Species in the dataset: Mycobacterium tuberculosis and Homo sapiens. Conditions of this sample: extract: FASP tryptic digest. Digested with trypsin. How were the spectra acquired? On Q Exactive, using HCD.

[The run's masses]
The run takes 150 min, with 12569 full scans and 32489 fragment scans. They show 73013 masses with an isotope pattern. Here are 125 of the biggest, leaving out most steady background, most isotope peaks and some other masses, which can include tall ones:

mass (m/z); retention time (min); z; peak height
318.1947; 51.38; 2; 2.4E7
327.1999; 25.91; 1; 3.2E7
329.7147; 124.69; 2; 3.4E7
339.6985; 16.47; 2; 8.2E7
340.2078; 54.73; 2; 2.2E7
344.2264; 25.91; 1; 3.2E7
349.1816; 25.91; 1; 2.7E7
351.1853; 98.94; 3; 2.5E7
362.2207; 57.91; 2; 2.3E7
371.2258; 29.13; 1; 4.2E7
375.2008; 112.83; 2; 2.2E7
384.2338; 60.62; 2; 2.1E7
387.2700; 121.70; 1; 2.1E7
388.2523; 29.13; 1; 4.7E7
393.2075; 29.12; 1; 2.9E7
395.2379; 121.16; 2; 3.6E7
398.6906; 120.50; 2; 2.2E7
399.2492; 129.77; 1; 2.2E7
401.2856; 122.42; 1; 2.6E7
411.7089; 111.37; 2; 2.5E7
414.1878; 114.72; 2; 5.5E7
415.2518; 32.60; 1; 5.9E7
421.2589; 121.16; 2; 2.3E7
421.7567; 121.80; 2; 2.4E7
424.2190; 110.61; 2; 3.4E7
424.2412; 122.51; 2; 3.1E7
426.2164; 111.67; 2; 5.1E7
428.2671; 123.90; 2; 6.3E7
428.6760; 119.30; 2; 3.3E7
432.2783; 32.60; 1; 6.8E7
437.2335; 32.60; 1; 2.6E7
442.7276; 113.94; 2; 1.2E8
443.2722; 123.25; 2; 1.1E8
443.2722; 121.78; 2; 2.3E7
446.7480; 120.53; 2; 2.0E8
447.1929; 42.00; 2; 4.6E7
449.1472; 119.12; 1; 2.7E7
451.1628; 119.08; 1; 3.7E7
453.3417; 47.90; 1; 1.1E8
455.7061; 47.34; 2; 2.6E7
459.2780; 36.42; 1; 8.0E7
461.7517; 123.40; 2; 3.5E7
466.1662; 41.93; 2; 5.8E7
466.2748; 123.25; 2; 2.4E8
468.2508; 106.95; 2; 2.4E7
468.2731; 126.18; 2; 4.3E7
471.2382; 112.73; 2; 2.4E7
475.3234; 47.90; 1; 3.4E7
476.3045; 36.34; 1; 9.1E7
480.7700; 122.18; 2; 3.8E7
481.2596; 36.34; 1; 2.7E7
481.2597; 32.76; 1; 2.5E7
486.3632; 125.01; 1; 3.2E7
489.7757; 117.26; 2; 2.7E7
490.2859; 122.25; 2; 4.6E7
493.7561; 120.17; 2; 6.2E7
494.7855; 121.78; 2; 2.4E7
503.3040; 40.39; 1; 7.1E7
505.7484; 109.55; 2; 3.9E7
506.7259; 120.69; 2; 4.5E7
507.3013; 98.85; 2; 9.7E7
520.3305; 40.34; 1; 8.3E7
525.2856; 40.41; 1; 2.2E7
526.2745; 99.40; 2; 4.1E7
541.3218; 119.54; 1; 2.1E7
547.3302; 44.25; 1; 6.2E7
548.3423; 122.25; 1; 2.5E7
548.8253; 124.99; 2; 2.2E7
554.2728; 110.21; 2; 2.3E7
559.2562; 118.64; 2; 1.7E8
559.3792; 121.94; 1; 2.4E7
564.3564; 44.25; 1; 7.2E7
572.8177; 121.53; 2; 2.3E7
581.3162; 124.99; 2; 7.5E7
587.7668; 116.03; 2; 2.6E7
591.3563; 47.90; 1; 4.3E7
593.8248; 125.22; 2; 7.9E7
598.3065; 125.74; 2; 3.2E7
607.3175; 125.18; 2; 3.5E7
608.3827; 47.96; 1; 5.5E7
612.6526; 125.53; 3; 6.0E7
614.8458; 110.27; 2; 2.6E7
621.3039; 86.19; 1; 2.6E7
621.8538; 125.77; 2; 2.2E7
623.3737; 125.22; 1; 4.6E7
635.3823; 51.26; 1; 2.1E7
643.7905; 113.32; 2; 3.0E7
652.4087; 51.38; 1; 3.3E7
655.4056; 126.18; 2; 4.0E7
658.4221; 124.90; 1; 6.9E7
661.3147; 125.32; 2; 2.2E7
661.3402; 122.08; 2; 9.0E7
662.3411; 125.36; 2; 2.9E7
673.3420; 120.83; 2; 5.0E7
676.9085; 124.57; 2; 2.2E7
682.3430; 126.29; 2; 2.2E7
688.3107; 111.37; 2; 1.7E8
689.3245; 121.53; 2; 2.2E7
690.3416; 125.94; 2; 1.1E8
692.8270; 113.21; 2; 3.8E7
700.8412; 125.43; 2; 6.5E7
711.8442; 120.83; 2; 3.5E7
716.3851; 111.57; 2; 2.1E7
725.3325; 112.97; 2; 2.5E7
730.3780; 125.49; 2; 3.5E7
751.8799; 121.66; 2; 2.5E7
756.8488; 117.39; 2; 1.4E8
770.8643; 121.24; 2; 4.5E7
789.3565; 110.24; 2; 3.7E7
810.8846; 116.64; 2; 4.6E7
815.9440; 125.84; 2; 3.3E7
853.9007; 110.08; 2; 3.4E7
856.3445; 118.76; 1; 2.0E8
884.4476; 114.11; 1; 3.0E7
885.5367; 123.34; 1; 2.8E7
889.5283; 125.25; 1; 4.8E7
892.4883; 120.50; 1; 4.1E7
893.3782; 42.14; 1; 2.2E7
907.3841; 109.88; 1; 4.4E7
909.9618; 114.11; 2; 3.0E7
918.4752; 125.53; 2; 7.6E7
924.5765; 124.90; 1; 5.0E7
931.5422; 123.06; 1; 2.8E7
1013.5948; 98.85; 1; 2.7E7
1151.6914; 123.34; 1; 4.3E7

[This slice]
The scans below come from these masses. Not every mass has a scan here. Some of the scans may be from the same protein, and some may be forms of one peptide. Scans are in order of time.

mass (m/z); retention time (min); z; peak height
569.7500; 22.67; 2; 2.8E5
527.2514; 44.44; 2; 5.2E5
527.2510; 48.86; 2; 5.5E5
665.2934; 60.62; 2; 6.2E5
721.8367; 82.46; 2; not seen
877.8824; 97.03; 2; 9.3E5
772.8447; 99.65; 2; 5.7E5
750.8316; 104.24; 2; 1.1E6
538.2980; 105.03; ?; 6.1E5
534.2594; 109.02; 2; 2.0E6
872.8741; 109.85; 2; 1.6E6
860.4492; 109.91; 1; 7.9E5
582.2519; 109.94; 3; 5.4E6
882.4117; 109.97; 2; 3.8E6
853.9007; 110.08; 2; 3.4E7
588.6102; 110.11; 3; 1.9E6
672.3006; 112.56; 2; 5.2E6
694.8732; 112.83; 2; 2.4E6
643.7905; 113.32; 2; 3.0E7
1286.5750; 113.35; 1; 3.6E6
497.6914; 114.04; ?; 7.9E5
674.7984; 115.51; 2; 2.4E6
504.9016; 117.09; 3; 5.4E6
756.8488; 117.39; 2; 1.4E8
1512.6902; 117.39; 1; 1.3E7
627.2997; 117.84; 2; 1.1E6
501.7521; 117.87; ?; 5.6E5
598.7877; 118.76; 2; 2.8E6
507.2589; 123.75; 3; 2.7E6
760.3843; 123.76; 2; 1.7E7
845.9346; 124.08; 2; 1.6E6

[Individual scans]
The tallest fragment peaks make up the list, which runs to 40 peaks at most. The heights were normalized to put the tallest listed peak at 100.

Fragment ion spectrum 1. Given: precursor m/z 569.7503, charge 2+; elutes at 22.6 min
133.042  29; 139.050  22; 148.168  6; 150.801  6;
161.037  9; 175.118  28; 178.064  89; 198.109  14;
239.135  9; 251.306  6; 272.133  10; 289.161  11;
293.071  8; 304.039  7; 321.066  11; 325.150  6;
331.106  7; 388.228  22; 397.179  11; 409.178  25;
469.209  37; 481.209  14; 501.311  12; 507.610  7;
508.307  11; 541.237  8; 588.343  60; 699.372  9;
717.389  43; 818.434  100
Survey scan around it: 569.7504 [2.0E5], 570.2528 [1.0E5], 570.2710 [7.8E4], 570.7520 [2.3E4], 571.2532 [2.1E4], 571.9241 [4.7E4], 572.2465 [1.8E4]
Leading candidate: C(cam)C(cam)TESLVNR
Reliability: firm
Protein: Albumin (ALB, P02768)
Interpreted peaks:
133.042  29 a1; 139.050  22 ?; 148.168  6 ?; 150.801  6 ?;
161.037  9 ?; 175.118  28 y1; 178.064  89 ?; 198.109  14 ?;
239.135  9 ?; 251.306  6 ?; 272.133  10 y2-NH3; 289.161  11 y2;
293.071  8 a2; 304.039  7 ?; 321.066  11 b2; 325.150  6 ?;
331.106  7 ?; 388.228  22 y3; 397.179  11 ?; 409.178  25 ?;
469.209  37 ?; 481.209  14 ?; 501.311  12 y4; 507.610  7 ?;
508.307  11 ?; 541.237  8 ?; 588.343  60 y5; 699.372  9 y6-H2O;
717.389  43 y6; 818.434  100 y7

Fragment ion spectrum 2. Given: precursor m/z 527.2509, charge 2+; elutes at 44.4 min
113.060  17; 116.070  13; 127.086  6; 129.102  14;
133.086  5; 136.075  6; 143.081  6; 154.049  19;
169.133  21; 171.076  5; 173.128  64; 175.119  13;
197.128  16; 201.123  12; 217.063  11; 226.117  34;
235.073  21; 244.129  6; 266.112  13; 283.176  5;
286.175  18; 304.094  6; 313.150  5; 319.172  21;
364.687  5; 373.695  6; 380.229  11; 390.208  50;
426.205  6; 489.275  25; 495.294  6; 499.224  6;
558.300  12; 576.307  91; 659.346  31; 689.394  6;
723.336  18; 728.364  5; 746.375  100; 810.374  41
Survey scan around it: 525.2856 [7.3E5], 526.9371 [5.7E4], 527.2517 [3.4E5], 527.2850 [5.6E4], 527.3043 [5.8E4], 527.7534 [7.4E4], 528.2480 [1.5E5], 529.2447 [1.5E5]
Leading candidate: (carb)-SISM(ox)SVAGSR
Reliability: good
Protein: Keratin, type II cytoskeletal 4 (KRT4, P19013) (or a close relative), a common contaminant
Interpreted peaks:
113.060  17 ?; 116.070  13 ?; 127.086  6 ?; 129.102  14 ?;
133.086  5 ?; 136.075  6 ?; 143.081  6 ?; 154.049  19 ?;
169.133  21 ?; 171.076  5 ?; 173.128  64 internal IS-CO; 175.119  13 y1;
197.128  16 ?; 201.123  12 internal IS; 217.063  11 internal SM(ox)-H2O; 226.117  34 b2-H2O;
235.073  21 internal SM(ox); 244.129  6 b2; 266.112  13 ?; 283.176  5 ?;
286.175  18 ?; 304.094  6 ?; 313.150  5 b3-H2O; 319.172  21 y3;
364.687  5 ?; 373.695  6 ?; 380.229  11 ?; 390.208  50 y4;
426.205  6 ?; 489.275  25 y5; 495.294  6 ?; 499.224  6 ?;
558.300  12 y6-H2O; 576.307  91 y6; 659.346  31 y7-CH4SO; 689.394  6 ?;
723.336  18 y7; 728.364  5 ?; 746.375  100 y8-CH4SO; 810.374  41 y8

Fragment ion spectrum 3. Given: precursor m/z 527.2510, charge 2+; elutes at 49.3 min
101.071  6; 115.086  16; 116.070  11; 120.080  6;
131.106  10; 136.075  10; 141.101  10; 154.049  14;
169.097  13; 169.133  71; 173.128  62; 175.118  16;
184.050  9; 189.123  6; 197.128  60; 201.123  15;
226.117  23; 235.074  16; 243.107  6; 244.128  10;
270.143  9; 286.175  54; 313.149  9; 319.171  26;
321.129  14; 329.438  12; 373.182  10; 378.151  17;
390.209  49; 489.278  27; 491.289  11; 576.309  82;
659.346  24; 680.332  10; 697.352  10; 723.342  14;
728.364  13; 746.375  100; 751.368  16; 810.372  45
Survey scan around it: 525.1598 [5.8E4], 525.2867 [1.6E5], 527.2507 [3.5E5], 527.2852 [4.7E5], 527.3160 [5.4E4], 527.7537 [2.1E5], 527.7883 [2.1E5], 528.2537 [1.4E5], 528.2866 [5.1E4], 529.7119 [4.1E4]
Same precursor as scan 2, but 5 min later. Shared peaks include scan 2's b2, y1, y3, y4, y5, y6, y7 and y8.
Leading candidate: (carb)-SISM(ox)SVAGSR
Reliability: good
Protein: Keratin, type II cytoskeletal 4 (KRT4, P19013) (or a close relative), a common contaminant
Interpreted peaks:
101.071  6 ?; 115.086  16 ?; 116.070  11 ?; 120.080  6 ?;
131.106  10 ?; 136.075  10 ?; 141.101  10 ?; 154.049  14 ?;
169.097  13 ?; 169.133  71 ?; 173.128  62 ?; 175.118  16 y1;
184.050  9 ?; 189.123  6 ?; 197.128  60 ?; 201.123  15 ?;
226.117  23 b2-H2O; 235.074  16 ?; 243.107  6 ?; 244.128  10 b2;
270.143  9 ?; 286.175  54 ?; 313.149  9 b3-H2O; 319.171  26 y3;
321.129  14 ?; 329.438  12 ?; 373.182  10 y4-NH3; 378.151  17 ?;
390.209  49 y4; 489.278  27 y5; 491.289  11 ?; 576.309  82 y6;
659.346  24 y7-CH4SO; 680.332  10 ?; 697.352  10 ?; 723.342  14 y7;
728.364  13 ?; 746.375  100 y8-CH4SO; 751.368  16 ?; 810.372  45 y8

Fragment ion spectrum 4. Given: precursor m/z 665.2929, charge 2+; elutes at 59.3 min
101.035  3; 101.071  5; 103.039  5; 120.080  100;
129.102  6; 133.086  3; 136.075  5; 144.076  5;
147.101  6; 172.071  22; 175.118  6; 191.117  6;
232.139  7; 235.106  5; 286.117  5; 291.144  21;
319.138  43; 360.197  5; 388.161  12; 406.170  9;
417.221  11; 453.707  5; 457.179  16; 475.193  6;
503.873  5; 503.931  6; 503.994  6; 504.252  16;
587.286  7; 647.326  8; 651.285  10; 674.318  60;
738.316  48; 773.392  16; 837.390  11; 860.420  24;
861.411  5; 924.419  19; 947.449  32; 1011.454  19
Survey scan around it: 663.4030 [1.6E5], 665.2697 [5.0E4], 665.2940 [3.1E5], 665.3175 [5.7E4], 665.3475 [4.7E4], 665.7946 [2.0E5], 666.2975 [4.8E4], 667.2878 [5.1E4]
Leading candidate: (carb)-GAFSSVSM(ox)SGGAGR
Reliability: good
Protein: Keratin, type II cytoskeletal 4 (KRT4, P19013) (or a close relative), a common contaminant
Interpreted peaks:
101.035  3 b1; 101.071  5 ?; 103.039  5 ?; 120.080  100 immonium F;
129.102  6 ?; 133.086  3 ?; 136.075  5 ?; 144.076  5 a2;
147.101  6 ?; 172.071  22 b2; 175.118  6 y1; 191.117  6 ?;
232.139  7 y2; 235.106  5 internal FS; 286.117  5 ?; 291.144  21 a3;
319.138  43 b3; 360.197  5 y4; 388.161  12 b4-H2O; 406.170  9 b4;
417.221  11 y5; 453.707  5 y10-H2O++; 457.179  16 ?; 475.193  6 b5-H2O;
503.873  5 ?; 503.931  6 ?; 503.994  6 ?; 504.252  16 y6;
587.286  7 y7-CH4SO; 647.326  8 ?; 651.285  10 y7; 674.318  60 y8-CH4SO;
738.316  48 y8; 773.392  16 ?; 837.390  11 y9; 860.420  24 y10-CH4SO;
861.411  5 ?; 924.419  19 y10; 947.449  32 y11-CH4SO; 1011.454  19 y11

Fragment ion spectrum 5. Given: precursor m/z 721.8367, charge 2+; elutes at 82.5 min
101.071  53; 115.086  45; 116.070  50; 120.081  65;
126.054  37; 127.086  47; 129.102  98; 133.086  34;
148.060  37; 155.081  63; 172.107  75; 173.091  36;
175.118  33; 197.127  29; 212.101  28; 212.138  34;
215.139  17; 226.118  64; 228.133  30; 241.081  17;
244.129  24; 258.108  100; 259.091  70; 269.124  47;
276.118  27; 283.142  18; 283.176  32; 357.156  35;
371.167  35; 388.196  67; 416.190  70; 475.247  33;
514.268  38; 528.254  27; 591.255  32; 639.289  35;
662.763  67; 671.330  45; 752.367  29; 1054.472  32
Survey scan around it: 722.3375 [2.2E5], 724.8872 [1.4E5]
Leading candidate: GGPGFPVC(cam)PAGGIQE
Reliability: firm
Protein: Keratin, type II cytoskeletal 4 (KRT4, P19013) (or a close relative), a common contaminant
Interpreted peaks:
101.071  53 immonium Q; 115.086  45 ?; 116.070  50 ?; 120.081  65 immonium F;
126.054  37 ?; 127.086  47 ?; 129.102  98 ?; 133.086  34 ?;
148.060  37 y1; 155.081  63 ?; 172.107  75 ?; 173.091  36 ?;
175.118  33 ?; 197.127  29 ?; 212.101  28 b3; 212.138  34 ?;
215.139  17 ?; 226.118  64 internal PAG; 228.133  30 internal GGI; 241.081  17 ?;
244.129  24 ?; 258.108  100 y2-H2O; 259.091  70 y2-NH3; 269.124  47 b4;
276.118  27 y2; 283.142  18 ?; 283.176  32 ?; 357.156  35 internal PVC(cam);
371.167  35 ?; 388.196  67 a5; 416.190  70 b5; 475.247  33 ?;
514.268  38 ?; 528.254  27 ?; 591.255  32 ?; 639.289  35 ?;
662.763  67 ?; 671.330  45 y7; 752.367  29 ?; 1054.472  32 b12

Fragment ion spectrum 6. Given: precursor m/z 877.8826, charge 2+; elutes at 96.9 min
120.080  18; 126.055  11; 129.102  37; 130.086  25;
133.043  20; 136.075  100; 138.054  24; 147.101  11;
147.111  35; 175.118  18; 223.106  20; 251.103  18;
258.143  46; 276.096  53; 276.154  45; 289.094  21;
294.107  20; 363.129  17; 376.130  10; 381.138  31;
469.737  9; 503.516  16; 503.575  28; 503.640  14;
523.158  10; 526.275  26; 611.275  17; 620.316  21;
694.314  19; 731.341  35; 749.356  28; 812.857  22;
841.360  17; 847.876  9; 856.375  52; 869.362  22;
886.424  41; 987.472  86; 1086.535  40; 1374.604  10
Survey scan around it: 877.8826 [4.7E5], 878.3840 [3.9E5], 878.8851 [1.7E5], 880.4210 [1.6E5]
Leading candidate: (carb)-SYSC(cam)QVTHEGSTVEK
Reliability: good
Protein: Immunoglobulin lambda-1 light chain (P0DOX8) (or a close relative)
Interpreted peaks:
120.080  18 ?; 126.055  11 ?; 129.102  37 y1-H2O; 130.086  25 y1-NH3;
133.043  20 immonium C(cam); 136.075  100 immonium Y; 138.054  24 ?; 147.101  11 ?;
147.111  35 y1; 175.118  18 ?; 223.106  20 internal YS-CO; 251.103  18 internal YS;
258.143  46 y2-H2O; 276.096  53 b2-H2O; 276.154  45 y2; 289.094  21 internal C(cam)Q;
294.107  20 b2; 363.129  17 b3-H2O; 376.130  10 ?; 381.138  31 b3;
469.737  9 ?; 503.516  16 ?; 503.575  28 ?; 503.640  14 ?;
523.158  10 b4-H2O; 526.275  26 ?; 611.275  17 ?; 620.316  21 y6;
694.314  19 ?; 731.341  35 y13++; 749.356  28 y7; 812.857  22 y14++;
841.360  17 ?; 847.876  9 ?; 856.375  52 ?; 869.362  22 b7;
886.424  41 y8; 987.472  86 y9; 1086.535  40 y10; 1374.604  10 y12

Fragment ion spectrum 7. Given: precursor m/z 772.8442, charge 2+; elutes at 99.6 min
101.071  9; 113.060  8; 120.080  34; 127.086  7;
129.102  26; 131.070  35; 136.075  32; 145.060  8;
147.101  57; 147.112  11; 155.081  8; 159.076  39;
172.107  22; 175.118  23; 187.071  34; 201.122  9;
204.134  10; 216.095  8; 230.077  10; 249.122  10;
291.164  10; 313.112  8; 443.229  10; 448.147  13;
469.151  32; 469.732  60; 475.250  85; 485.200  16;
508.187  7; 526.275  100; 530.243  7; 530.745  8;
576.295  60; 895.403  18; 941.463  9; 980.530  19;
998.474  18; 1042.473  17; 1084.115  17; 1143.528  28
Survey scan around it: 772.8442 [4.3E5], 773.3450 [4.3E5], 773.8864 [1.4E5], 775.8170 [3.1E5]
Leading candidate: DASGATFTW(diox)TPSSGK
Reliability: good
Protein: Immunoglobulin alpha-2 heavy chain (P0DOX2) (or a close relative)
Interpreted peaks:
101.071  9 ?; 113.060  8 ?; 120.080  34 immonium F; 127.086  7 ?;
129.102  26 y1-H2O; 131.070  35 ?; 136.075  32 ?; 145.060  8 ?;
147.101  57 ?; 147.112  11 y1; 155.081  8 ?; 159.076  39 a2;
172.107  22 ?; 175.118  23 ?; 187.071  34 b2; 201.122  9 ?;
204.134  10 y2; 216.095  8 internal ASG; 230.077  10 ?; 249.122  10 ?;
291.164  10 y3; 313.112  8 b4-H2O; 443.229  10 ?; 448.147  13 ?;
469.151  32 ?; 469.732  60 ?; 475.250  85 y5; 485.200  16 b6-H2O;
508.187  7 ?; 526.275  100 ?; 530.243  7 ?; 530.745  8 ?;
576.295  60 y6; 895.403  18 y8; 941.463  9 ?; 980.530  19 ?;
998.474  18 ?; 1042.473  17 y9; 1084.115  17 ?; 1143.528  28 y10

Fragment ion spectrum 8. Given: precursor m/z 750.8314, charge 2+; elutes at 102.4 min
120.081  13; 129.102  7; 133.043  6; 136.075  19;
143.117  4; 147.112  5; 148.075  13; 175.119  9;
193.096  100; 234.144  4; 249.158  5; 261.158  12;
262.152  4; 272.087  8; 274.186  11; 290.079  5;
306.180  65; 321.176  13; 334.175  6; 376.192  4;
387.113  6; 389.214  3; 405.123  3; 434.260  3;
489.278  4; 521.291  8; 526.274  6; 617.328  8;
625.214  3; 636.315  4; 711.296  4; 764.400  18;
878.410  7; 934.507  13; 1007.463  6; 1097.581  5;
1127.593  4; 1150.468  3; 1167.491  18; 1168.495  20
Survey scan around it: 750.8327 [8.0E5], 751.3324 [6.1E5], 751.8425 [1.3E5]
Leading candidate: (cam)-YIC(cam)ENQDSISSK
Reliability: fair
Protein: Albumin (ALB, P02768), if the peptide is right
Interpreted peaks:
120.081  13 ?; 129.102  7 y1-H2O; 133.043  6 immonium C(cam); 136.075  19 immonium Y;
143.117  4 ?; 147.112  5 y1; 148.075  13 ?; 175.119  9 ?;
193.096  100 a1; 234.144  4 y2; 249.158  5 ?; 261.158  12 ?;
262.152  4 ?; 272.087  8 ?; 274.186  11 ?; 290.079  5 internal C(cam)E;
306.180  65 a2; 321.176  13 y3; 334.175  6 b2; 376.192  4 ?;
387.113  6 ?; 389.214  3 ?; 405.123  3 ?; 434.260  3 y4;
489.278  4 ?; 521.291  8 y5; 526.274  6 ?; 617.328  8 ?;
625.214  3 ?; 636.315  4 y6; 711.296  4 ?; 764.400  18 ?;
878.410  7 y8; 934.507  13 ?; 1007.463  6 y9; 1097.581  5 ?;
1127.593  4 ?; 1150.468  3 y10-NH3; 1167.491  18 y10; 1168.495  20 y10 13C

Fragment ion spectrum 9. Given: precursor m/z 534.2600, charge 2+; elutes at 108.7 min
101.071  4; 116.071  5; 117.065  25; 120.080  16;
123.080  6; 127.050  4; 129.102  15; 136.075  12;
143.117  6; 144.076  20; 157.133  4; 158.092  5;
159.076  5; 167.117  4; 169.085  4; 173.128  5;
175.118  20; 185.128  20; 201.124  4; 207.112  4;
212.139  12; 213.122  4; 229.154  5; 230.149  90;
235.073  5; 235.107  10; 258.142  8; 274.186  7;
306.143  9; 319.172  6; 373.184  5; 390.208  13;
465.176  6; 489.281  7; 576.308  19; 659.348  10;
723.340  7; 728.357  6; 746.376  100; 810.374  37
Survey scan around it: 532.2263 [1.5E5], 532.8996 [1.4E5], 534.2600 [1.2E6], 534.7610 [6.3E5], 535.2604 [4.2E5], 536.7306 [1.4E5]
Relative to scan 3, the neutral mass is about 14.02 Da heavier. Shared peaks include that scan's y1, y3, y4, y5, y6, y7 and y8. Moved by the same mass: that scan's b2 to 258.142.
Leading candidate: (cam)-SISM(ox)SVAGSR
Reliability: fair
Protein: Keratin, type II cytoskeletal 4 (KRT4, P19013) (or a close relative), a common contaminant, if the peptide is right
Interpreted peaks:
101.071  4 ?; 116.071  5 ?; 117.065  25 a1; 120.080  16 ?;
123.080  6 ?; 127.050  4 ?; 129.102  15 ?; 136.075  12 ?;
143.117  6 ?; 144.076  20 ?; 157.133  4 ?; 158.092  5 y1-NH3;
159.076  5 ?; 167.117  4 ?; 169.085  4 ?; 173.128  5 internal IS-CO;
175.118  20 y1; 185.128  20 ?; 201.124  4 internal IS; 207.112  4 ?;
212.139  12 ?; 213.122  4 ?; 229.154  5 ?; 230.149  90 a2;
235.073  5 internal SM(ox); 235.107  10 ?; 258.142  8 b2; 274.186  7 ?;
306.143  9 ?; 319.172  6 y3; 373.184  5 y4-NH3; 390.208  13 y4;
465.176  6 ?; 489.281  7 y5; 576.308  19 y6; 659.348  10 y7-CH4SO;
723.340  7 y7; 728.357  6 ?; 746.376  100 y8-CH4SO; 810.374  37 y8

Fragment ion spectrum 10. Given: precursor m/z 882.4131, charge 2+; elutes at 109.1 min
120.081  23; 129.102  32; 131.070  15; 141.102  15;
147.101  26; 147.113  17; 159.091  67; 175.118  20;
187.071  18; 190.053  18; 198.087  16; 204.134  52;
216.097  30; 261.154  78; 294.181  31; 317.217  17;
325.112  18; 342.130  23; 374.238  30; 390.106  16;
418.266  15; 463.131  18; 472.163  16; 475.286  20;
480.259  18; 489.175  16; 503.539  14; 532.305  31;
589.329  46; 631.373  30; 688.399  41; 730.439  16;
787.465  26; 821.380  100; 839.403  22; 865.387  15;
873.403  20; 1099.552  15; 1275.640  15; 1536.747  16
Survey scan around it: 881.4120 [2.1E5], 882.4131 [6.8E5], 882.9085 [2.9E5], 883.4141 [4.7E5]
Leading candidate: QSSGENC(cam)D(cam)VVVNTLGK
Reliability: speculative
Protein: Polymeric immunoglobulin receptor (PIGR, P01833), if the peptide is right
Interpreted peaks:
120.081  23 ?; 129.102  32 y1-H2O; 131.070  15 ?; 141.102  15 ?;
147.101  26 ?; 147.113  17 y1; 159.091  67 ?; 175.118  20 ?;
187.071  18 ?; 190.053  18 ?; 198.087  16 b2-H2O; 204.134  52 y2;
216.097  30 b2; 261.154  78 ?; 294.181  31 ?; 317.217  17 y3;
325.112  18 ?; 342.130  23 ?; 374.238  30 ?; 390.106  16 ?;
418.266  15 y4; 463.131  18 ?; 472.163  16 b5-NH3; 475.286  20 ?;
480.259  18 ?; 489.175  16 ?; 503.539  14 ?; 532.305  31 y5;
589.329  46 ?; 631.373  30 y6; 688.399  41 ?; 730.439  16 y7;
787.465  26 ?; 821.380  100 ?; 839.403  22 ?; 865.387  15 ?;
873.403  20 parent-H2O++; 1099.552  15 ?; 1275.640  15 y11; 1536.747  16 ?

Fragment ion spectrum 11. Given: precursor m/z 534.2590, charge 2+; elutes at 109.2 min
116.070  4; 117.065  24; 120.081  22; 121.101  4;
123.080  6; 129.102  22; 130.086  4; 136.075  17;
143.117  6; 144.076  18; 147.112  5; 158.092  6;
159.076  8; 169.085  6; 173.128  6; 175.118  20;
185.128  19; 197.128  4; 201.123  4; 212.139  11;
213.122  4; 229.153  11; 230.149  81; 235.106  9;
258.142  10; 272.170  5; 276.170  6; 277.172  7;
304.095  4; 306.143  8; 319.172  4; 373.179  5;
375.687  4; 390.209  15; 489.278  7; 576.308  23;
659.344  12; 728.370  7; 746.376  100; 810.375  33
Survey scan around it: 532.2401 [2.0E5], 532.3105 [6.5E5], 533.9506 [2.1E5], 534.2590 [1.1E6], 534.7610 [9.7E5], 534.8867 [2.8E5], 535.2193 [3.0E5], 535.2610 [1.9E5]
Against scan 3, the neutral mass is about 14.02 Da heavier. Shared peaks include scan 3's y1, y3, y4, y5, y6 and y8. Moved by the same mass: that scan's b2 to 258.142.
Leading candidate: (cam)-SISM(ox)SVAGSR
Reliability: fair
Protein: Keratin, type II cytoskeletal 4 (KRT4, P19013) (or a close relative), a common contaminant, if the peptide is right
Interpreted peaks:
116.070  4 ?; 117.065  24 a1; 120.081  22 ?; 121.101  4 ?;
123.080  6 ?; 129.102  22 ?; 130.086  4 ?; 136.075  17 ?;
143.117  6 ?; 144.076  18 ?; 147.112  5 ?; 158.092  6 y1-NH3;
159.076  8 ?; 169.085  6 ?; 173.128  6 internal IS-CO; 175.118  20 y1;
185.128  19 ?; 197.128  4 ?; 201.123  4 internal IS; 212.139  11 ?;
213.122  4 ?; 229.153  11 ?; 230.149  81 a2; 235.106  9 ?;
258.142  10 b2; 272.170  5 ?; 276.170  6 ?; 277.172  7 ?;
304.095  4 ?; 306.143  8 ?; 319.172  4 y3; 373.179  5 y4-NH3;
375.687  4 ?; 390.209  15 y4; 489.278  7 y5; 576.308  23 y6;
659.344  12 y7-CH4SO; 728.370  7 ?; 746.376  100 y8-CH4SO; 810.375  33 y8

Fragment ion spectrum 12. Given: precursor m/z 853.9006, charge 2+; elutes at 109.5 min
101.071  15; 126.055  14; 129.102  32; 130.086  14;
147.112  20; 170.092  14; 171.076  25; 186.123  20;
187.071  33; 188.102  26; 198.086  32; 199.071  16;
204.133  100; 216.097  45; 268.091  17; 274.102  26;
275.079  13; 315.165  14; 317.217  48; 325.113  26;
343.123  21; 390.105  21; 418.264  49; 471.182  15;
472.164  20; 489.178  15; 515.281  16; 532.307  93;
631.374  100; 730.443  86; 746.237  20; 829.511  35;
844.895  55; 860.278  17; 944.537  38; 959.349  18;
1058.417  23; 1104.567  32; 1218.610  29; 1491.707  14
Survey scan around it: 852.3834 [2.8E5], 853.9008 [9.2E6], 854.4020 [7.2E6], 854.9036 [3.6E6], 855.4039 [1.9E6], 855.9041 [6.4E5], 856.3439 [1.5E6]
Leading candidate: QSSGENC(cam)DVVVNTLGK
Reliability: firm
Protein: Polymeric immunoglobulin receptor (PIGR, P01833)
Interpreted peaks:
101.071  15 a1; 126.055  14 ?; 129.102  32 y1-H2O; 130.086  14 y1-NH3;
147.112  20 y1; 170.092  14 ?; 171.076  25 ?; 186.123  20 y2-H2O;
187.071  33 internal GE; 188.102  26 a2; 198.086  32 b2-H2O; 199.071  16 b2-NH3;
204.133  100 y2; 216.097  45 b2; 268.091  17 ?; 274.102  26 internal SGE;
275.079  13 internal NC(cam); 315.165  14 internal VNT; 317.217  48 y3; 325.113  26 ?;
343.123  21 b4-NH3; 390.105  21 internal NC(cam)D; 418.264  49 y4; 471.182  15 b5-H2O;
472.164  20 b5-NH3; 489.178  15 ?; 515.281  16 y5-NH3; 532.307  93 y5;
631.374  100 y6; 730.443  86 y7; 746.237  20 b7-NH3; 829.511  35 y8;
844.895  55 parent-H2O++; 860.278  17 b8-H2O; 944.537  38 y9; 959.349  18 b9-H2O;
1058.417  23 b10-H2O; 1104.567  32 y10; 1218.610  29 y11; 1491.707  14 y14

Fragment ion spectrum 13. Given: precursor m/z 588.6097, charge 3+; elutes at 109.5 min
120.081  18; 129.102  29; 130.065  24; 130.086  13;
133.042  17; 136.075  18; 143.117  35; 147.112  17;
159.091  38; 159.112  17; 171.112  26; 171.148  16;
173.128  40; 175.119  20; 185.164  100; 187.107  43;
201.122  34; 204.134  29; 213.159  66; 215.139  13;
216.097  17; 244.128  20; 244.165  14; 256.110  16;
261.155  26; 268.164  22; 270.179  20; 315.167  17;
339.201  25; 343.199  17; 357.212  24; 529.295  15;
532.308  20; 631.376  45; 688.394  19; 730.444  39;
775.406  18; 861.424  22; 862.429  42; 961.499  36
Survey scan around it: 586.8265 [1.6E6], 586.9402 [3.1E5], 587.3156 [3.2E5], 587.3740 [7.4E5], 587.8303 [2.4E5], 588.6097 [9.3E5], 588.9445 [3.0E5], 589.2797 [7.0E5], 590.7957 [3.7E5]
Leading candidate: QSSGENC(cam)D(cam)VVVNTLGK
Reliability: speculative
Lower-ranked matches: QSSGE(cam)NC(cam)DVVVNTLGK - speculative; (cam)-QSSGENC(cam)DVVVNTLGK - speculative
The doubt is over which residue is modified.
Protein: Polymeric immunoglobulin receptor (PIGR, P01833), if the peptide is right
Interpreted peaks, assuming the first:
120.081  18 ?; 129.102  29 y1-H2O; 130.065  24 ?; 130.086  13 y1-NH3;
133.042  17 immonium C(cam); 136.075  18 ?; 143.117  35 ?; 147.112  17 y1;
159.091  38 ?; 159.112  17 y3++; 171.112  26 ?; 171.148  16 ?;
173.128  40 ?; 175.119  20 ?; 185.164  100 ?; 187.107  43 y2-NH3;
201.122  34 y4-NH3++; 204.134  29 y2; 213.159  66 ?; 215.139  13 ?;
216.097  17 b2; 244.128  20 ?; 244.165  14 ?; 256.110  16 ?;
261.155  26 ?; 268.164  22 ?; 270.179  20 ?; 315.167  17 internal VNT;
339.201  25 ?; 343.199  17 ?; 357.212  24 y7-NH3++; 529.295  15 ?;
532.308  20 y5; 631.376  45 y6; 688.394  19 ?; 730.444  39 y7;
775.406  18 ?; 861.424  22 ?; 862.429  42 ?; 961.499  36 ?

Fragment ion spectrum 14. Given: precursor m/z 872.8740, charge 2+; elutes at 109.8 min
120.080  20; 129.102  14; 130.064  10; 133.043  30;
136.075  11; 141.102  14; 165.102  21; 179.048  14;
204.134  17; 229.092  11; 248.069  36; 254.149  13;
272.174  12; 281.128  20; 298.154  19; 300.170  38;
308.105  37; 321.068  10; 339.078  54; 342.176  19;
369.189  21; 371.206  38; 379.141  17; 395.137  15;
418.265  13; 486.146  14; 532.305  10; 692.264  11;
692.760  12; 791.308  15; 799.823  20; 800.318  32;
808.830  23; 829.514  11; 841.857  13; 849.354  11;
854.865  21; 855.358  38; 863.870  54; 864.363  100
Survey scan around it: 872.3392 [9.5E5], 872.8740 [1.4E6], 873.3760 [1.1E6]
Leading candidate: QSSGENC(cam)DVVVNTLGK with a calcium ion in place of two protons (+37.947 Da) (unlocalised)
Reliability: tentative
Protein: Polymeric immunoglobulin receptor (PIGR, P01833), if the peptide is right
Interpreted peaks:
120.080  20 ?; 129.102  14 y1-H2O; 130.064  10 ?; 133.043  30 immonium C(cam);
136.075  11 ?; 141.102  14 ?; 165.102  21 ?; 179.048  14 ?;
204.134  17 y2; 229.092  11 ?; 248.069  36 ?; 254.149  13 ?;
272.174  12 ?; 281.128  20 ?; 298.154  19 ?; 300.170  38 ?;
308.105  37 ?; 321.068  10 ?; 339.078  54 ?; 342.176  19 ?;
369.189  21 ?; 371.206  38 ?; 379.141  17 ?; 395.137  15 ?;
418.265  13 y4; 486.146  14 ?; 532.305  10 y5; 692.264  11 ?;
692.760  12 ?; 791.308  15 ?; 799.823  20 ?; 800.318  32 ?;
808.830  23 ?; 829.514  11 y8; 841.857  13 ?; 849.354  11 ?;
854.865  21 ?; 855.358  38 ?; 863.870  54 parent-H2O++; 864.363  100 parent-NH3++

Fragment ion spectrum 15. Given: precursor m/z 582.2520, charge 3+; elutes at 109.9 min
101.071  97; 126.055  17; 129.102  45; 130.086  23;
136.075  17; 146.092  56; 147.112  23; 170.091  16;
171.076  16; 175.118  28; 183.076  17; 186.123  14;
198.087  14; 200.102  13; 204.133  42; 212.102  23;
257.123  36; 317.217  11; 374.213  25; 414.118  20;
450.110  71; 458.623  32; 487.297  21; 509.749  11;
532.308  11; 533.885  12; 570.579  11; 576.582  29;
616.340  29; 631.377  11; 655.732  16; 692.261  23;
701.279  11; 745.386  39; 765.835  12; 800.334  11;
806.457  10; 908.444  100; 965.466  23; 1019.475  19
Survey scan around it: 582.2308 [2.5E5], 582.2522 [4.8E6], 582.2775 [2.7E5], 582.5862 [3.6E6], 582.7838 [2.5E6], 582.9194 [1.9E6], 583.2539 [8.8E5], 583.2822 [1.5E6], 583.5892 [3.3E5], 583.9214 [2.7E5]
Leading candidate: QSSGENC(cam)DVVVNTLGK plus a calcium ion in place of two protons (+37.947 Da), site not determined
Reliability: tentative
Protein: Polymeric immunoglobulin receptor (PIGR, P01833), if the peptide is right
Interpreted peaks:
101.071  97 a1; 126.055  17 ?; 129.102  45 y1-H2O; 130.086  23 y1-NH3;
136.075  17 ?; 146.092  56 ?; 147.112  23 y1; 170.091  16 ?;
171.076  16 ?; 175.118  28 ?; 183.076  17 ?; 186.123  14 y2-H2O;
198.087  14 b2-H2O; 200.102  13 ?; 204.133  42 y2; 212.102  23 ?;
257.123  36 ?; 317.217  11 y3; 374.213  25 ?; 414.118  20 ?;
450.110  71 ?; 458.623  32 ?; 487.297  21 ?; 509.749  11 ?;
532.308  11 y5; 533.885  12 ?; 570.579  11 ?; 576.582  29 parent-NH3+++;
616.340  29 ?; 631.377  11 y6; 655.732  16 ?; 692.261  23 ?;
701.279  11 ?; 745.386  39 ?; 765.835  12 ?; 800.334  11 y15-NH3++;
806.457  10 ?; 908.444  100 ?; 965.466  23 ?; 1019.475  19 ?

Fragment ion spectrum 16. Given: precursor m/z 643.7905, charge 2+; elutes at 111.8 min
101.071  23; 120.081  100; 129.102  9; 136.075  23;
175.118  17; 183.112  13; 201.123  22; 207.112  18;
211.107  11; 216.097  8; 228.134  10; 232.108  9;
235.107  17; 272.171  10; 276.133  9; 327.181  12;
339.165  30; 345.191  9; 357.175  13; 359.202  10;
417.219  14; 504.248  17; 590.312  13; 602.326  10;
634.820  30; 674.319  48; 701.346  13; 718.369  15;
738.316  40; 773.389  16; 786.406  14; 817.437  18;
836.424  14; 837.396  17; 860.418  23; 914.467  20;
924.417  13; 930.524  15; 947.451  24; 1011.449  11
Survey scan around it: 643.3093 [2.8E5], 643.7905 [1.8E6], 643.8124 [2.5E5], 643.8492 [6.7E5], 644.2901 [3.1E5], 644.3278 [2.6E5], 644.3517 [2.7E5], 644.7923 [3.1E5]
Compared with scan 4, this peptide measures about 43.00 Da lighter. The peaks in common include scan 4's y1, y5, y6, y8, y10 and y11. Moved by the same mass: scan 4's b3 to 276.133.
Leading candidate: GAFSSVSM(ox)SGGAGR
Reliability: firm
Protein: Keratin, type II cytoskeletal 4 (KRT4, P19013) (or a close relative), a common contaminant
Interpreted peaks:
101.071  23 a2; 120.081  100 immonium F; 129.102  9 ?; 136.075  23 ?;
175.118  17 y1; 183.112  13 ?; 201.123  22 ?; 207.112  18 ?;
211.107  11 ?; 216.097  8 ?; 228.134  10 ?; 232.108  9 ?;
235.107  17 ?; 272.171  10 ?; 276.133  9 b3; 327.181  12 ?;
339.165  30 ?; 345.191  9 ?; 357.175  13 ?; 359.202  10 ?;
417.219  14 y5; 504.248  17 y6; 590.312  13 ?; 602.326  10 ?;
634.820  30 ?; 674.319  48 y8-CH4SO; 701.346  13 ?; 718.369  15 ?;
738.316  40 y8; 773.389  16 y9-CH4SO; 786.406  14 ?; 817.437  18 ?;
836.424  14 ?; 837.396  17 ?; 860.418  23 y10-CH4SO; 914.467  20 ?;
924.417  13 y10; 930.524  15 ?; 947.451  24 y11-CH4SO; 1011.449  11 y11

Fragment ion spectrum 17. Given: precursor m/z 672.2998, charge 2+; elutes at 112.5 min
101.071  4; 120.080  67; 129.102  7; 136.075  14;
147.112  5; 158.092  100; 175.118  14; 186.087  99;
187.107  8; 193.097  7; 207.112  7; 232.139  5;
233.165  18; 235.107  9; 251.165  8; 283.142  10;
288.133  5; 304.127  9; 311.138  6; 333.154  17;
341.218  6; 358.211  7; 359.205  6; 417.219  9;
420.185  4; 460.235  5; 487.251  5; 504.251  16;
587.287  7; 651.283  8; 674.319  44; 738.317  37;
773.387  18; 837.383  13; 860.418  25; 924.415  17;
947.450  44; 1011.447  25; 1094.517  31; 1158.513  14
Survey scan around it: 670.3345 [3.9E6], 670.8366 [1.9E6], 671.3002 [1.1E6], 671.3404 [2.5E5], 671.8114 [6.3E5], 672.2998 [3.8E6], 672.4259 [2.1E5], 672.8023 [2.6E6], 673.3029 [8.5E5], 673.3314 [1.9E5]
Compared with scan 16, this peptide measures about 57.02 Da heavier. The peaks in common include that scan's y1, y5, y6, y8, y10 and y11. Moved by the same mass: scan 16's b3 to 333.154.
Leading candidate: (cam)-GAFSSVSM(ox)SGGAGR
Reliability: fair
Protein: Keratin, type II cytoskeletal 4 (KRT4, P19013) (or a close relative), a common contaminant, if the peptide is right
Interpreted peaks:
101.071  4 ?; 120.080  67 immonium F; 129.102  7 ?; 136.075  14 ?;
147.112  5 ?; 158.092  100 a2; 175.118  14 y1; 186.087  99 b2;
187.107  8 internal SV; 193.097  7 ?; 207.112  7 internal FS-CO; 232.139  5 y2;
233.165  18 ?; 235.107  9 internal FS; 251.165  8 ?; 283.142  10 ?;
288.133  5 ?; 304.127  9 ?; 311.138  6 ?; 333.154  17 b3;
341.218  6 ?; 358.211  7 ?; 359.205  6 ?; 417.219  9 y5;
420.185  4 b4; 460.235  5 ?; 487.251  5 ?; 504.251  16 y6;
587.287  7 y7-CH4SO; 651.283  8 y7; 674.319  44 y8-CH4SO; 738.317  37 y8;
773.387  18 y9-CH4SO; 837.383  13 y9; 860.418  25 y10-CH4SO; 924.415  17 y10;
947.450  44 y11-CH4SO; 1011.447  25 y11; 1094.517  31 y12-CH4SO; 1158.513  14 y12

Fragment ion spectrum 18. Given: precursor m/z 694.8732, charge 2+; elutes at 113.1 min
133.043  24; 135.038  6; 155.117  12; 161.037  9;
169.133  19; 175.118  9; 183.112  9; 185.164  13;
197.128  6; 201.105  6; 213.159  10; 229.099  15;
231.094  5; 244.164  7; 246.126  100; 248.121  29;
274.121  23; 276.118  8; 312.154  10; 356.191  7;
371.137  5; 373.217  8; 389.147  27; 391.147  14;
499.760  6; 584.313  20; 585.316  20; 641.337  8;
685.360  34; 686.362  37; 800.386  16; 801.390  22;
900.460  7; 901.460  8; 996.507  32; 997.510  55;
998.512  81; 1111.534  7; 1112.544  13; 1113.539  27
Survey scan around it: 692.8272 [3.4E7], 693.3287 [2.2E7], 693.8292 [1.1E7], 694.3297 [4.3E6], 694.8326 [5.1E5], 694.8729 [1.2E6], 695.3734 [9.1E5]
Leading candidate: VLATAEVM(ox)VSQPK
Reliability: tentative
Protein: BPI fold-containing family B member 4 (BPIFB4, P59827), if the peptide is right
Interpreted peaks:
133.043  24 ?; 135.038  6 ?; 155.117  12 ?; 161.037  9 ?;
169.133  19 ?; 175.118  9 ?; 183.112  9 ?; 185.164  13 a2;
197.128  6 ?; 201.105  6 ?; 213.159  10 b2; 229.099  15 ?;
231.094  5 ?; 244.164  7 y2; 246.126  100 ?; 248.121  29 ?;
274.121  23 ?; 276.118  8 ?; 312.154  10 ?; 356.191  7 ?;
371.137  5 ?; 373.217  8 ?; 389.147  27 ?; 391.147  14 ?;
499.760  6 ?; 584.313  20 ?; 585.316  20 b6; 641.337  8 ?;
685.360  34 ?; 686.362  37 parent-NH3++; 800.386  16 ?; 801.390  22 ?;
900.460  7 ?; 901.460  8 ?; 996.507  32 ?; 997.510  55 ?;
998.512  81 ?; 1111.534  7 ?; 1112.544  13 ?; 1113.539  27 ?

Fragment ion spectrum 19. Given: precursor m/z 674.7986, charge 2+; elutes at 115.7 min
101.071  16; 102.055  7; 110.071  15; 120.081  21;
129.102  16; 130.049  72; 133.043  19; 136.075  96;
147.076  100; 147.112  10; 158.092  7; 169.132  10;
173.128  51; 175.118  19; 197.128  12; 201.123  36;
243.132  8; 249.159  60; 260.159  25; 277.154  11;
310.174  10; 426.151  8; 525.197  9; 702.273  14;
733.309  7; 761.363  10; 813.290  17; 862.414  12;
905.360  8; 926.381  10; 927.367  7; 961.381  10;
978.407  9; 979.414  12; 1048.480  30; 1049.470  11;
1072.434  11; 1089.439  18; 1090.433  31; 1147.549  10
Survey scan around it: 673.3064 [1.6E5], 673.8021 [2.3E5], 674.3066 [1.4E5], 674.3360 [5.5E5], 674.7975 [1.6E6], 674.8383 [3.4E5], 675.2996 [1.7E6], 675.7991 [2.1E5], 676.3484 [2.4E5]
Leading candidate: YLC(cam)GAHSDGQLQ
Reliability: tentative
Protein: Polymeric immunoglobulin receptor (PIGR, P01833), if the peptide is right
Interpreted peaks:
101.071  16 immonium Q; 102.055  7 ?; 110.071  15 immonium H; 120.081  21 ?;
129.102  16 ?; 130.049  72 y1-NH3; 133.043  19 immonium C(cam); 136.075  96 immonium Y;
147.076  100 y1; 147.112  10 ?; 158.092  7 ?; 169.132  10 ?;
173.128  51 ?; 175.118  19 ?; 197.128  12 ?; 201.123  36 ?;
243.132  8 y2-NH3; 249.159  60 a2; 260.159  25 y2; 277.154  11 b2;
310.174  10 ?; 426.151  8 internal C(cam)GAH; 525.197  9 ?; 702.273  14 ?;
733.309  7 ?; 761.363  10 ?; 813.290  17 ?; 862.414  12 ?;
905.360  8 ?; 926.381  10 ?; 927.367  7 ?; 961.381  10 b9;
978.407  9 ?; 979.414  12 ?; 1048.480  30 ?; 1049.470  11 ?;
1072.434  11 y10; 1089.439  18 b10; 1090.433  31 ?; 1147.549  10 ?

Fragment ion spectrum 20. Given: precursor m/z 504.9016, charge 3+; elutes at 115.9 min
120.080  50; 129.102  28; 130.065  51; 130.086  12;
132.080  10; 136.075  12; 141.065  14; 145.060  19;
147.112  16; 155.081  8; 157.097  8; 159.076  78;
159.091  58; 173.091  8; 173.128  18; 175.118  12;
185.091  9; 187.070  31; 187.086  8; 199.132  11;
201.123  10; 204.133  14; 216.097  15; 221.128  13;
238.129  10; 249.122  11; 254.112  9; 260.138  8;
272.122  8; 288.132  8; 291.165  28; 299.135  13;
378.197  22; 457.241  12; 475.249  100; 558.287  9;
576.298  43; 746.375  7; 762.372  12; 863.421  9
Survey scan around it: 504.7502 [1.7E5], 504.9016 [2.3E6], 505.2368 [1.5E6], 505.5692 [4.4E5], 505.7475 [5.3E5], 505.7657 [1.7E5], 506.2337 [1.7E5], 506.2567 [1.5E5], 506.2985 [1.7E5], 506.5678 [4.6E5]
Relative to scan 7, this peptide measures about 31.99 Da lighter. The peaks in common include that scan's b2, y1, y2, y3, y5 and y6. Moved by the same mass: scan 7's y8 to 863.421.
Leading candidate: DASGATFTWTPSSGK
Reliability: firm
Protein: Immunoglobulin alpha-2 heavy chain (P0DOX2) (or a close relative)
Interpreted peaks:
120.080  50 immonium F; 129.102  28 y1-H2O; 130.065  51 ?; 130.086  12 y1-NH3;
132.080  10 ?; 136.075  12 ?; 141.065  14 ?; 145.060  19 internal SG;
147.112  16 y1; 155.081  8 internal AT-H2O; 157.097  8 internal PS-CO; 159.076  78 a2;
159.091  58 immonium W; 173.091  8 internal AT; 173.128  18 ?; 175.118  12 ?;
185.091  9 internal PS; 187.070  31 b2; 187.086  8 ?; 199.132  11 ?;
201.123  10 ?; 204.133  14 y2; 216.097  15 internal ASG; 221.128  13 internal TF-CO;
238.129  10 y5++; 249.122  11 internal TF; 254.112  9 internal PSS-H2O; 260.138  8 internal TW-CO;
272.122  8 internal PSS; 288.132  8 internal TW; 291.165  28 y3; 299.135  13 ?;
378.197  22 y4; 457.241  12 y5-H2O; 475.249  100 y5; 558.287  9 y6-H2O;
576.298  43 y6; 746.375  7 ?; 762.372  12 y7; 863.421  9 y8

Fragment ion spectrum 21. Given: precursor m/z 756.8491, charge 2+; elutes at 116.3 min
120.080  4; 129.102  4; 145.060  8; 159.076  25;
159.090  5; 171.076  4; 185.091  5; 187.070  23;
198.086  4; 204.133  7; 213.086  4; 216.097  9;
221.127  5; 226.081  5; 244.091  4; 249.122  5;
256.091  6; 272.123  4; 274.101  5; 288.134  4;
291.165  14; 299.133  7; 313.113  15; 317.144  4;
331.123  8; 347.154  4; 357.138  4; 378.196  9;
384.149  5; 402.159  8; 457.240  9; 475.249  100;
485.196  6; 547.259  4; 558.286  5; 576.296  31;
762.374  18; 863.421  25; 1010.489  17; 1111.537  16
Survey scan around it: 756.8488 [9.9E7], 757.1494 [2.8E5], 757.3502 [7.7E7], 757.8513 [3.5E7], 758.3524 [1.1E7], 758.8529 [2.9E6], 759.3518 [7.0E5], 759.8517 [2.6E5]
The same neutral mass as scan 20, in a different charge state and at about the same time. The peaks in common include that scan's b2, y2, y3, y4, y5, y6, y7 and y8.
Leading candidate: DASGATFTWTPSSGK
Reliability: firm
Protein: Immunoglobulin alpha-2 heavy chain (P0DOX2) (or a close relative)
Interpreted peaks:
120.080  4 immonium F; 129.102  4 y1-H2O; 145.060  8 internal SG; 159.076  25 a2;
159.090  5 immonium W; 171.076  4 ?; 185.091  5 internal PS; 187.070  23 b2;
198.086  4 internal ASG-H2O; 204.133  7 y2; 213.086  4 ?; 216.097  9 internal ASG;
221.127  5 internal TF-CO; 226.081  5 ?; 244.091  4 ?; 249.122  5 internal TF;
256.091  6 b3-H2O; 272.123  4 internal PSS; 274.101  5 b3; 288.134  4 internal TW;
291.165  14 y3; 299.133  7 ?; 313.113  15 b4-H2O; 317.144  4 internal SGAT;
331.123  8 b4; 347.154  4 ?; 357.138  4 ?; 378.196  9 y4;
384.149  5 b5-H2O; 402.159  8 b5; 457.240  9 y5-H2O; 475.249  100 y5;
485.196  6 b6-H2O; 547.259  4 ?; 558.286  5 y6-H2O; 576.296  31 y6;
762.374  18 y7; 863.421  25 y8; 1010.489  17 y9; 1111.537  16 y10

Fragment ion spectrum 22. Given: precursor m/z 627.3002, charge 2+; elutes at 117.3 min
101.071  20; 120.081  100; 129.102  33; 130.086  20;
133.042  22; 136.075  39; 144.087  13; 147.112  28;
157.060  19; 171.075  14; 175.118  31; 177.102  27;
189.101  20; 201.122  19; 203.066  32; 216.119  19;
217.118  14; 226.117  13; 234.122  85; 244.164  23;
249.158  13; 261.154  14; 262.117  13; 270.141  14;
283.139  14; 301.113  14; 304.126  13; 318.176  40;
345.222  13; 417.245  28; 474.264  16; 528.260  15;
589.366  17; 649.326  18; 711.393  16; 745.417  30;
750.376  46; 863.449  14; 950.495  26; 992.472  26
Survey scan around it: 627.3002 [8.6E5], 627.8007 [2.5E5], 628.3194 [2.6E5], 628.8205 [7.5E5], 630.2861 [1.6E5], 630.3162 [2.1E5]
Leading candidate: (cam)-GFSC(cam)GSAIVGGGK
Reliability: fair
Protein: Keratin, type II cytoskeletal 4 (KRT4, P19013) (or a close relative), a common contaminant, if the peptide is right
Interpreted peaks:
101.071  20 ?; 120.081  100 immonium F; 129.102  33 y1-H2O; 130.086  20 y1-NH3;
133.042  22 immonium C(cam); 136.075  39 ?; 144.087  13 ?; 147.112  28 y1;
157.060  19 ?; 171.075  14 ?; 175.118  31 ?; 177.102  27 ?;
189.101  20 ?; 201.122  19 ?; 203.066  32 ?; 216.119  19 ?;
217.118  14 ?; 226.117  13 ?; 234.122  85 a2; 244.164  23 ?;
249.158  13 ?; 261.154  14 y3; 262.117  13 b2; 270.141  14 ?;
283.139  14 ?; 301.113  14 ?; 304.126  13 ?; 318.176  40 y4;
345.222  13 ?; 417.245  28 y5; 474.264  16 ?; 528.260  15 ?;
589.366  17 ?; 649.326  18 ?; 711.393  16 ?; 745.417  30 y9;
750.376  46 ?; 863.449  14 ?; 950.495  26 ?; 992.472  26 y11

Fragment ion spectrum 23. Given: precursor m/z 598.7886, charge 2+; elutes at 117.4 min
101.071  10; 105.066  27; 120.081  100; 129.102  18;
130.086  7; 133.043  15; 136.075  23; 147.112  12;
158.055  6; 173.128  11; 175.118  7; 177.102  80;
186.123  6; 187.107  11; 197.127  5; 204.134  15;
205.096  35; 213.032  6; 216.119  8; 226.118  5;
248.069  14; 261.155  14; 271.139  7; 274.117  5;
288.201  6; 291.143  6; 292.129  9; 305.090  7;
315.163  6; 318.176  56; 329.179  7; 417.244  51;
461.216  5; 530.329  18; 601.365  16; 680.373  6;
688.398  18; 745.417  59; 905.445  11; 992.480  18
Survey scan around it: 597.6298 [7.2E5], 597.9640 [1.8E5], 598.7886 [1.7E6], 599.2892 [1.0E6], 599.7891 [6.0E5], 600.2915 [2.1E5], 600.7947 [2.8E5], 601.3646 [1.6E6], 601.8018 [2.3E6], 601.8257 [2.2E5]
Leading candidate: GFSC(cam)GSAIVGGGK
Reliability: firm
Protein: Keratin, type II cytoskeletal 4 (KRT4, P19013) (or a close relative), a common contaminant
Interpreted peaks:
101.071  10 ?; 105.066  27 ?; 120.081  100 immonium F; 129.102  18 y1-H2O;
130.086  7 y1-NH3; 133.043  15 immonium C(cam); 136.075  23 ?; 147.112  12 y1;
158.055  6 ?; 173.128  11 ?; 175.118  7 ?; 177.102  80 a2;
186.123  6 y2-H2O; 187.107  11 y2-NH3; 197.127  5 ?; 204.134  15 y2;
205.096  35 b2; 213.032  6 ?; 216.119  8 ?; 226.118  5 ?;
248.069  14 internal SC(cam); 261.155  14 y3; 271.139  7 internal VGGG; 274.117  5 b3-H2O;
288.201  6 ?; 291.143  6 ?; 292.129  9 b3; 305.090  7 internal SC(cam)G;
315.163  6 ?; 318.176  56 y4; 329.179  7 internal GSAI; 417.244  51 y5;
461.216  5 ?; 530.329  18 y6; 601.365  16 y7; 680.373  6 ?;
688.398  18 y8; 745.417  59 y9; 905.445  11 y10; 992.480  18 y11

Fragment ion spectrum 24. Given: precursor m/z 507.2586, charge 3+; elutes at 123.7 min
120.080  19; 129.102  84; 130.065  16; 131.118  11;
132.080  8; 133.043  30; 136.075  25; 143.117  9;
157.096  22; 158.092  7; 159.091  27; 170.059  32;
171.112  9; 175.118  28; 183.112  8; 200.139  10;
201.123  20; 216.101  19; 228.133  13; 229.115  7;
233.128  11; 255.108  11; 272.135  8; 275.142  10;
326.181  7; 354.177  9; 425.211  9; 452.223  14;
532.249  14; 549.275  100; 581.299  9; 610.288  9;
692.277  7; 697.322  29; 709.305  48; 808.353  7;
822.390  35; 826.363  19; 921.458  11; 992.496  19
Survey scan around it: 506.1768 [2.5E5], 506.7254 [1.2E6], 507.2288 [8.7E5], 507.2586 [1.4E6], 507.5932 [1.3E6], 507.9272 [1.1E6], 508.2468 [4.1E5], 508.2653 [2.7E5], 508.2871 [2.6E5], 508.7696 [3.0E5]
Leading candidate: GVAGGSVAVLC(cam)PYNR
Reliability: firm
Protein: Polymeric immunoglobulin receptor (PIGR, P01833)
Interpreted peaks:
120.080  19 ?; 129.102  84 a2; 130.065  16 ?; 131.118  11 ?;
132.080  8 ?; 133.043  30 immonium C(cam); 136.075  25 immonium Y; 143.117  9 internal VA-CO;
157.096  22 b2; 158.092  7 y1-NH3; 159.091  27 ?; 170.059  32 ?;
171.112  9 internal VA; 175.118  28 y1; 183.112  8 ?; 200.139  10 a3;
201.123  20 ?; 216.101  19 ?; 228.133  13 b3; 229.115  7 ?;
233.128  11 ?; 255.108  11 ?; 272.135  8 y2-NH3; 275.142  10 y4++;
326.181  7 ?; 354.177  9 ?; 425.211  9 ?; 452.223  14 y3;
532.249  14 y4-NH3; 549.275  100 y4; 581.299  9 b8-H2O; 610.288  9 ?;
692.277  7 y5-NH3; 697.322  29 ?; 709.305  48 y5; 808.353  7 ?;
822.390  35 y6; 826.363  19 ?; 921.458  11 y7; 992.496  19 y8

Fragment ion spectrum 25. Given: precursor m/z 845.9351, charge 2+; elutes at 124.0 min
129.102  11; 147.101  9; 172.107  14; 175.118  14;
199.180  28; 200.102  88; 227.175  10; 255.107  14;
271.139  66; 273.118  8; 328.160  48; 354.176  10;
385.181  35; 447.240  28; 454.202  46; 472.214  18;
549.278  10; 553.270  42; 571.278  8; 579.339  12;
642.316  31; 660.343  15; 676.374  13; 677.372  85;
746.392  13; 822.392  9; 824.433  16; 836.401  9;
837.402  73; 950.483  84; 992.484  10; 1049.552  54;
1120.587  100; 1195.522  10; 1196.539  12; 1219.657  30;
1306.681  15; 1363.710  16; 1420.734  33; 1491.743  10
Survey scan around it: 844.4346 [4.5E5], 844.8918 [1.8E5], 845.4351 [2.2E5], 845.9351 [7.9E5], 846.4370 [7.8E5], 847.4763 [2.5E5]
Leading candidate: (carb)-GVAGGSVAVLC(cam)PYNRK
Reliability: good
Protein: Polymeric immunoglobulin receptor (PIGR, P01833)
Interpreted peaks:
129.102  11 y1-H2O; 147.101  9 ?; 172.107  14 a2; 175.118  14 ?;
199.180  28 ?; 200.102  88 b2; 227.175  10 ?; 255.107  14 ?;
271.139  66 b3; 273.118  8 internal AGGS; 328.160  48 b4; 354.176  10 ?;
385.181  35 b5; 447.240  28 ?; 454.202  46 b6-H2O; 472.214  18 b6;
549.278  10 ?; 553.270  42 b7-H2O; 571.278  8 b7; 579.339  12 ?;
642.316  31 b8; 660.343  15 y5-NH3; 676.374  13 ?; 677.372  85 y5;
746.392  13 y14++; 822.392  9 ?; 824.433  16 ?; 836.401  9 ?;
837.402  73 y6; 950.483  84 y7; 992.484  10 ?; 1049.552  54 y8;
1120.587  100 y9; 1195.522  10 ?; 1196.539  12 ?; 1219.657  30 y10;
1306.681  15 y11; 1363.710  16 y12; 1420.734  33 y13; 1491.743  10 ?

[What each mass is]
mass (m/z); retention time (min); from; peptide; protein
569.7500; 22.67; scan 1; C(cam)C(cam)TESLVNR; ALB
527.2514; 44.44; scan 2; (carb)-SISM(ox)SVAGSR; KRT4 (or a close relative), a contaminant
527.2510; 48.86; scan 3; (carb)-SISM(ox)SVAGSR; KRT4 (or a close relative), a contaminant
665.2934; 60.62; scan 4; (carb)-GAFSSVSM(ox)SGGAGR; KRT4 (or a close relative), a contaminant
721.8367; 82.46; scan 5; GGPGFPVC(cam)PAGGIQE; KRT4 (or a close relative), a contaminant
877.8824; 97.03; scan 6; (carb)-SYSC(cam)QVTHEGSTVEK; Immunoglobulin lambda-1 light chain (P0DOX8) (or a close relative)
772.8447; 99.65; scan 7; DASGATFTW(diox)TPSSGK; Immunoglobulin alpha-2 heavy chain (P0DOX2) (or a close relative)
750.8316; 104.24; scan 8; (cam)-YIC(cam)ENQDSISSK (uncertain); ALB, if the peptide is right
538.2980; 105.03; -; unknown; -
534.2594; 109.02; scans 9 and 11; (cam)-SISM(ox)SVAGSR (uncertain); KRT4 (or a close relative), a contaminant, if the peptide is right
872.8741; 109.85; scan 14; QSSGENC(cam)DVVVNTLGK with a calcium ion in place of two protons (+37.947 Da); the site is not settled (only a guess); PIGR, if the peptide is right
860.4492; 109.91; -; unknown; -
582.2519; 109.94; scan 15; QSSGENC(cam)DVVVNTLGK with a calcium ion in place of two protons (+37.947 Da) (unlocalised) (only a guess); PIGR, if the peptide is right
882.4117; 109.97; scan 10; QSSGENC(cam)D(cam)VVVNTLGK (only a guess); PIGR, if the peptide is right
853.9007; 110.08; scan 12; QSSGENC(cam)DVVVNTLGK; PIGR
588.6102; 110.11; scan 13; QSSGENC(cam)D(cam)VVVNTLGK (only a guess); PIGR, if the peptide is right
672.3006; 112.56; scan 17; (cam)-GAFSSVSM(ox)SGGAGR (uncertain); KRT4 (or a close relative), a contaminant, if the peptide is right
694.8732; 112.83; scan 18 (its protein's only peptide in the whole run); VLATAEVM(ox)VSQPK (uncertain); BPIFB4, if the peptide is right (rests on one peptide)
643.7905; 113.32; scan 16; GAFSSVSM(ox)SGGAGR; KRT4 (or a close relative), a contaminant
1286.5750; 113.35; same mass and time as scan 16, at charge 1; GAFSSVSM(ox)SGGAGR; KRT4 (or a close relative), a contaminant
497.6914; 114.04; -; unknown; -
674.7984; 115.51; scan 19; YLC(cam)GAHSDGQLQ (uncertain); PIGR, if the peptide is right
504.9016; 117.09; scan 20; DASGATFTWTPSSGK; Immunoglobulin alpha-2 heavy chain (P0DOX2) (or a close relative)
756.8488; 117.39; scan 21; DASGATFTWTPSSGK; Immunoglobulin alpha-2 heavy chain (P0DOX2) (or a close relative)
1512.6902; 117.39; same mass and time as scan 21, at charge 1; DASGATFTWTPSSGK; Immunoglobulin alpha-2 heavy chain (P0DOX2) (or a close relative)
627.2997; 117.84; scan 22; (cam)-GFSC(cam)GSAIVGGGK (uncertain); KRT4 (or a close relative), a contaminant, if the peptide is right
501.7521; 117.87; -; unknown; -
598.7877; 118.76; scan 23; GFSC(cam)GSAIVGGGK; KRT4 (or a close relative), a contaminant
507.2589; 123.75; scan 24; GVAGGSVAVLC(cam)PYNR; PIGR
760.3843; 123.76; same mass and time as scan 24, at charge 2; GVAGGSVAVLC(cam)PYNR; PIGR
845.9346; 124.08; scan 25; (carb)-GVAGGSVAVLC(cam)PYNRK; PIGR

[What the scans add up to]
- Scans 2, 3, 4, 5, 16 and 23: 4 peptides of Keratin, type II cytoskeletal 4 (KRT4, P19013), a common contaminant. These scans cover residues 14-26, 28-41, 60-69 and 97-111 of its 520 residues. Scans 9, 11, 17 and 22 may belong here too.
- Scans 12, 24 and 25: 3 peptides of Polymeric immunoglobulin receptor (PIGR, P01833). These scans cover residues 273-288 and 361-376 of its 764 residues. Scans 10, 13, 14, 15 and 19 may belong here too.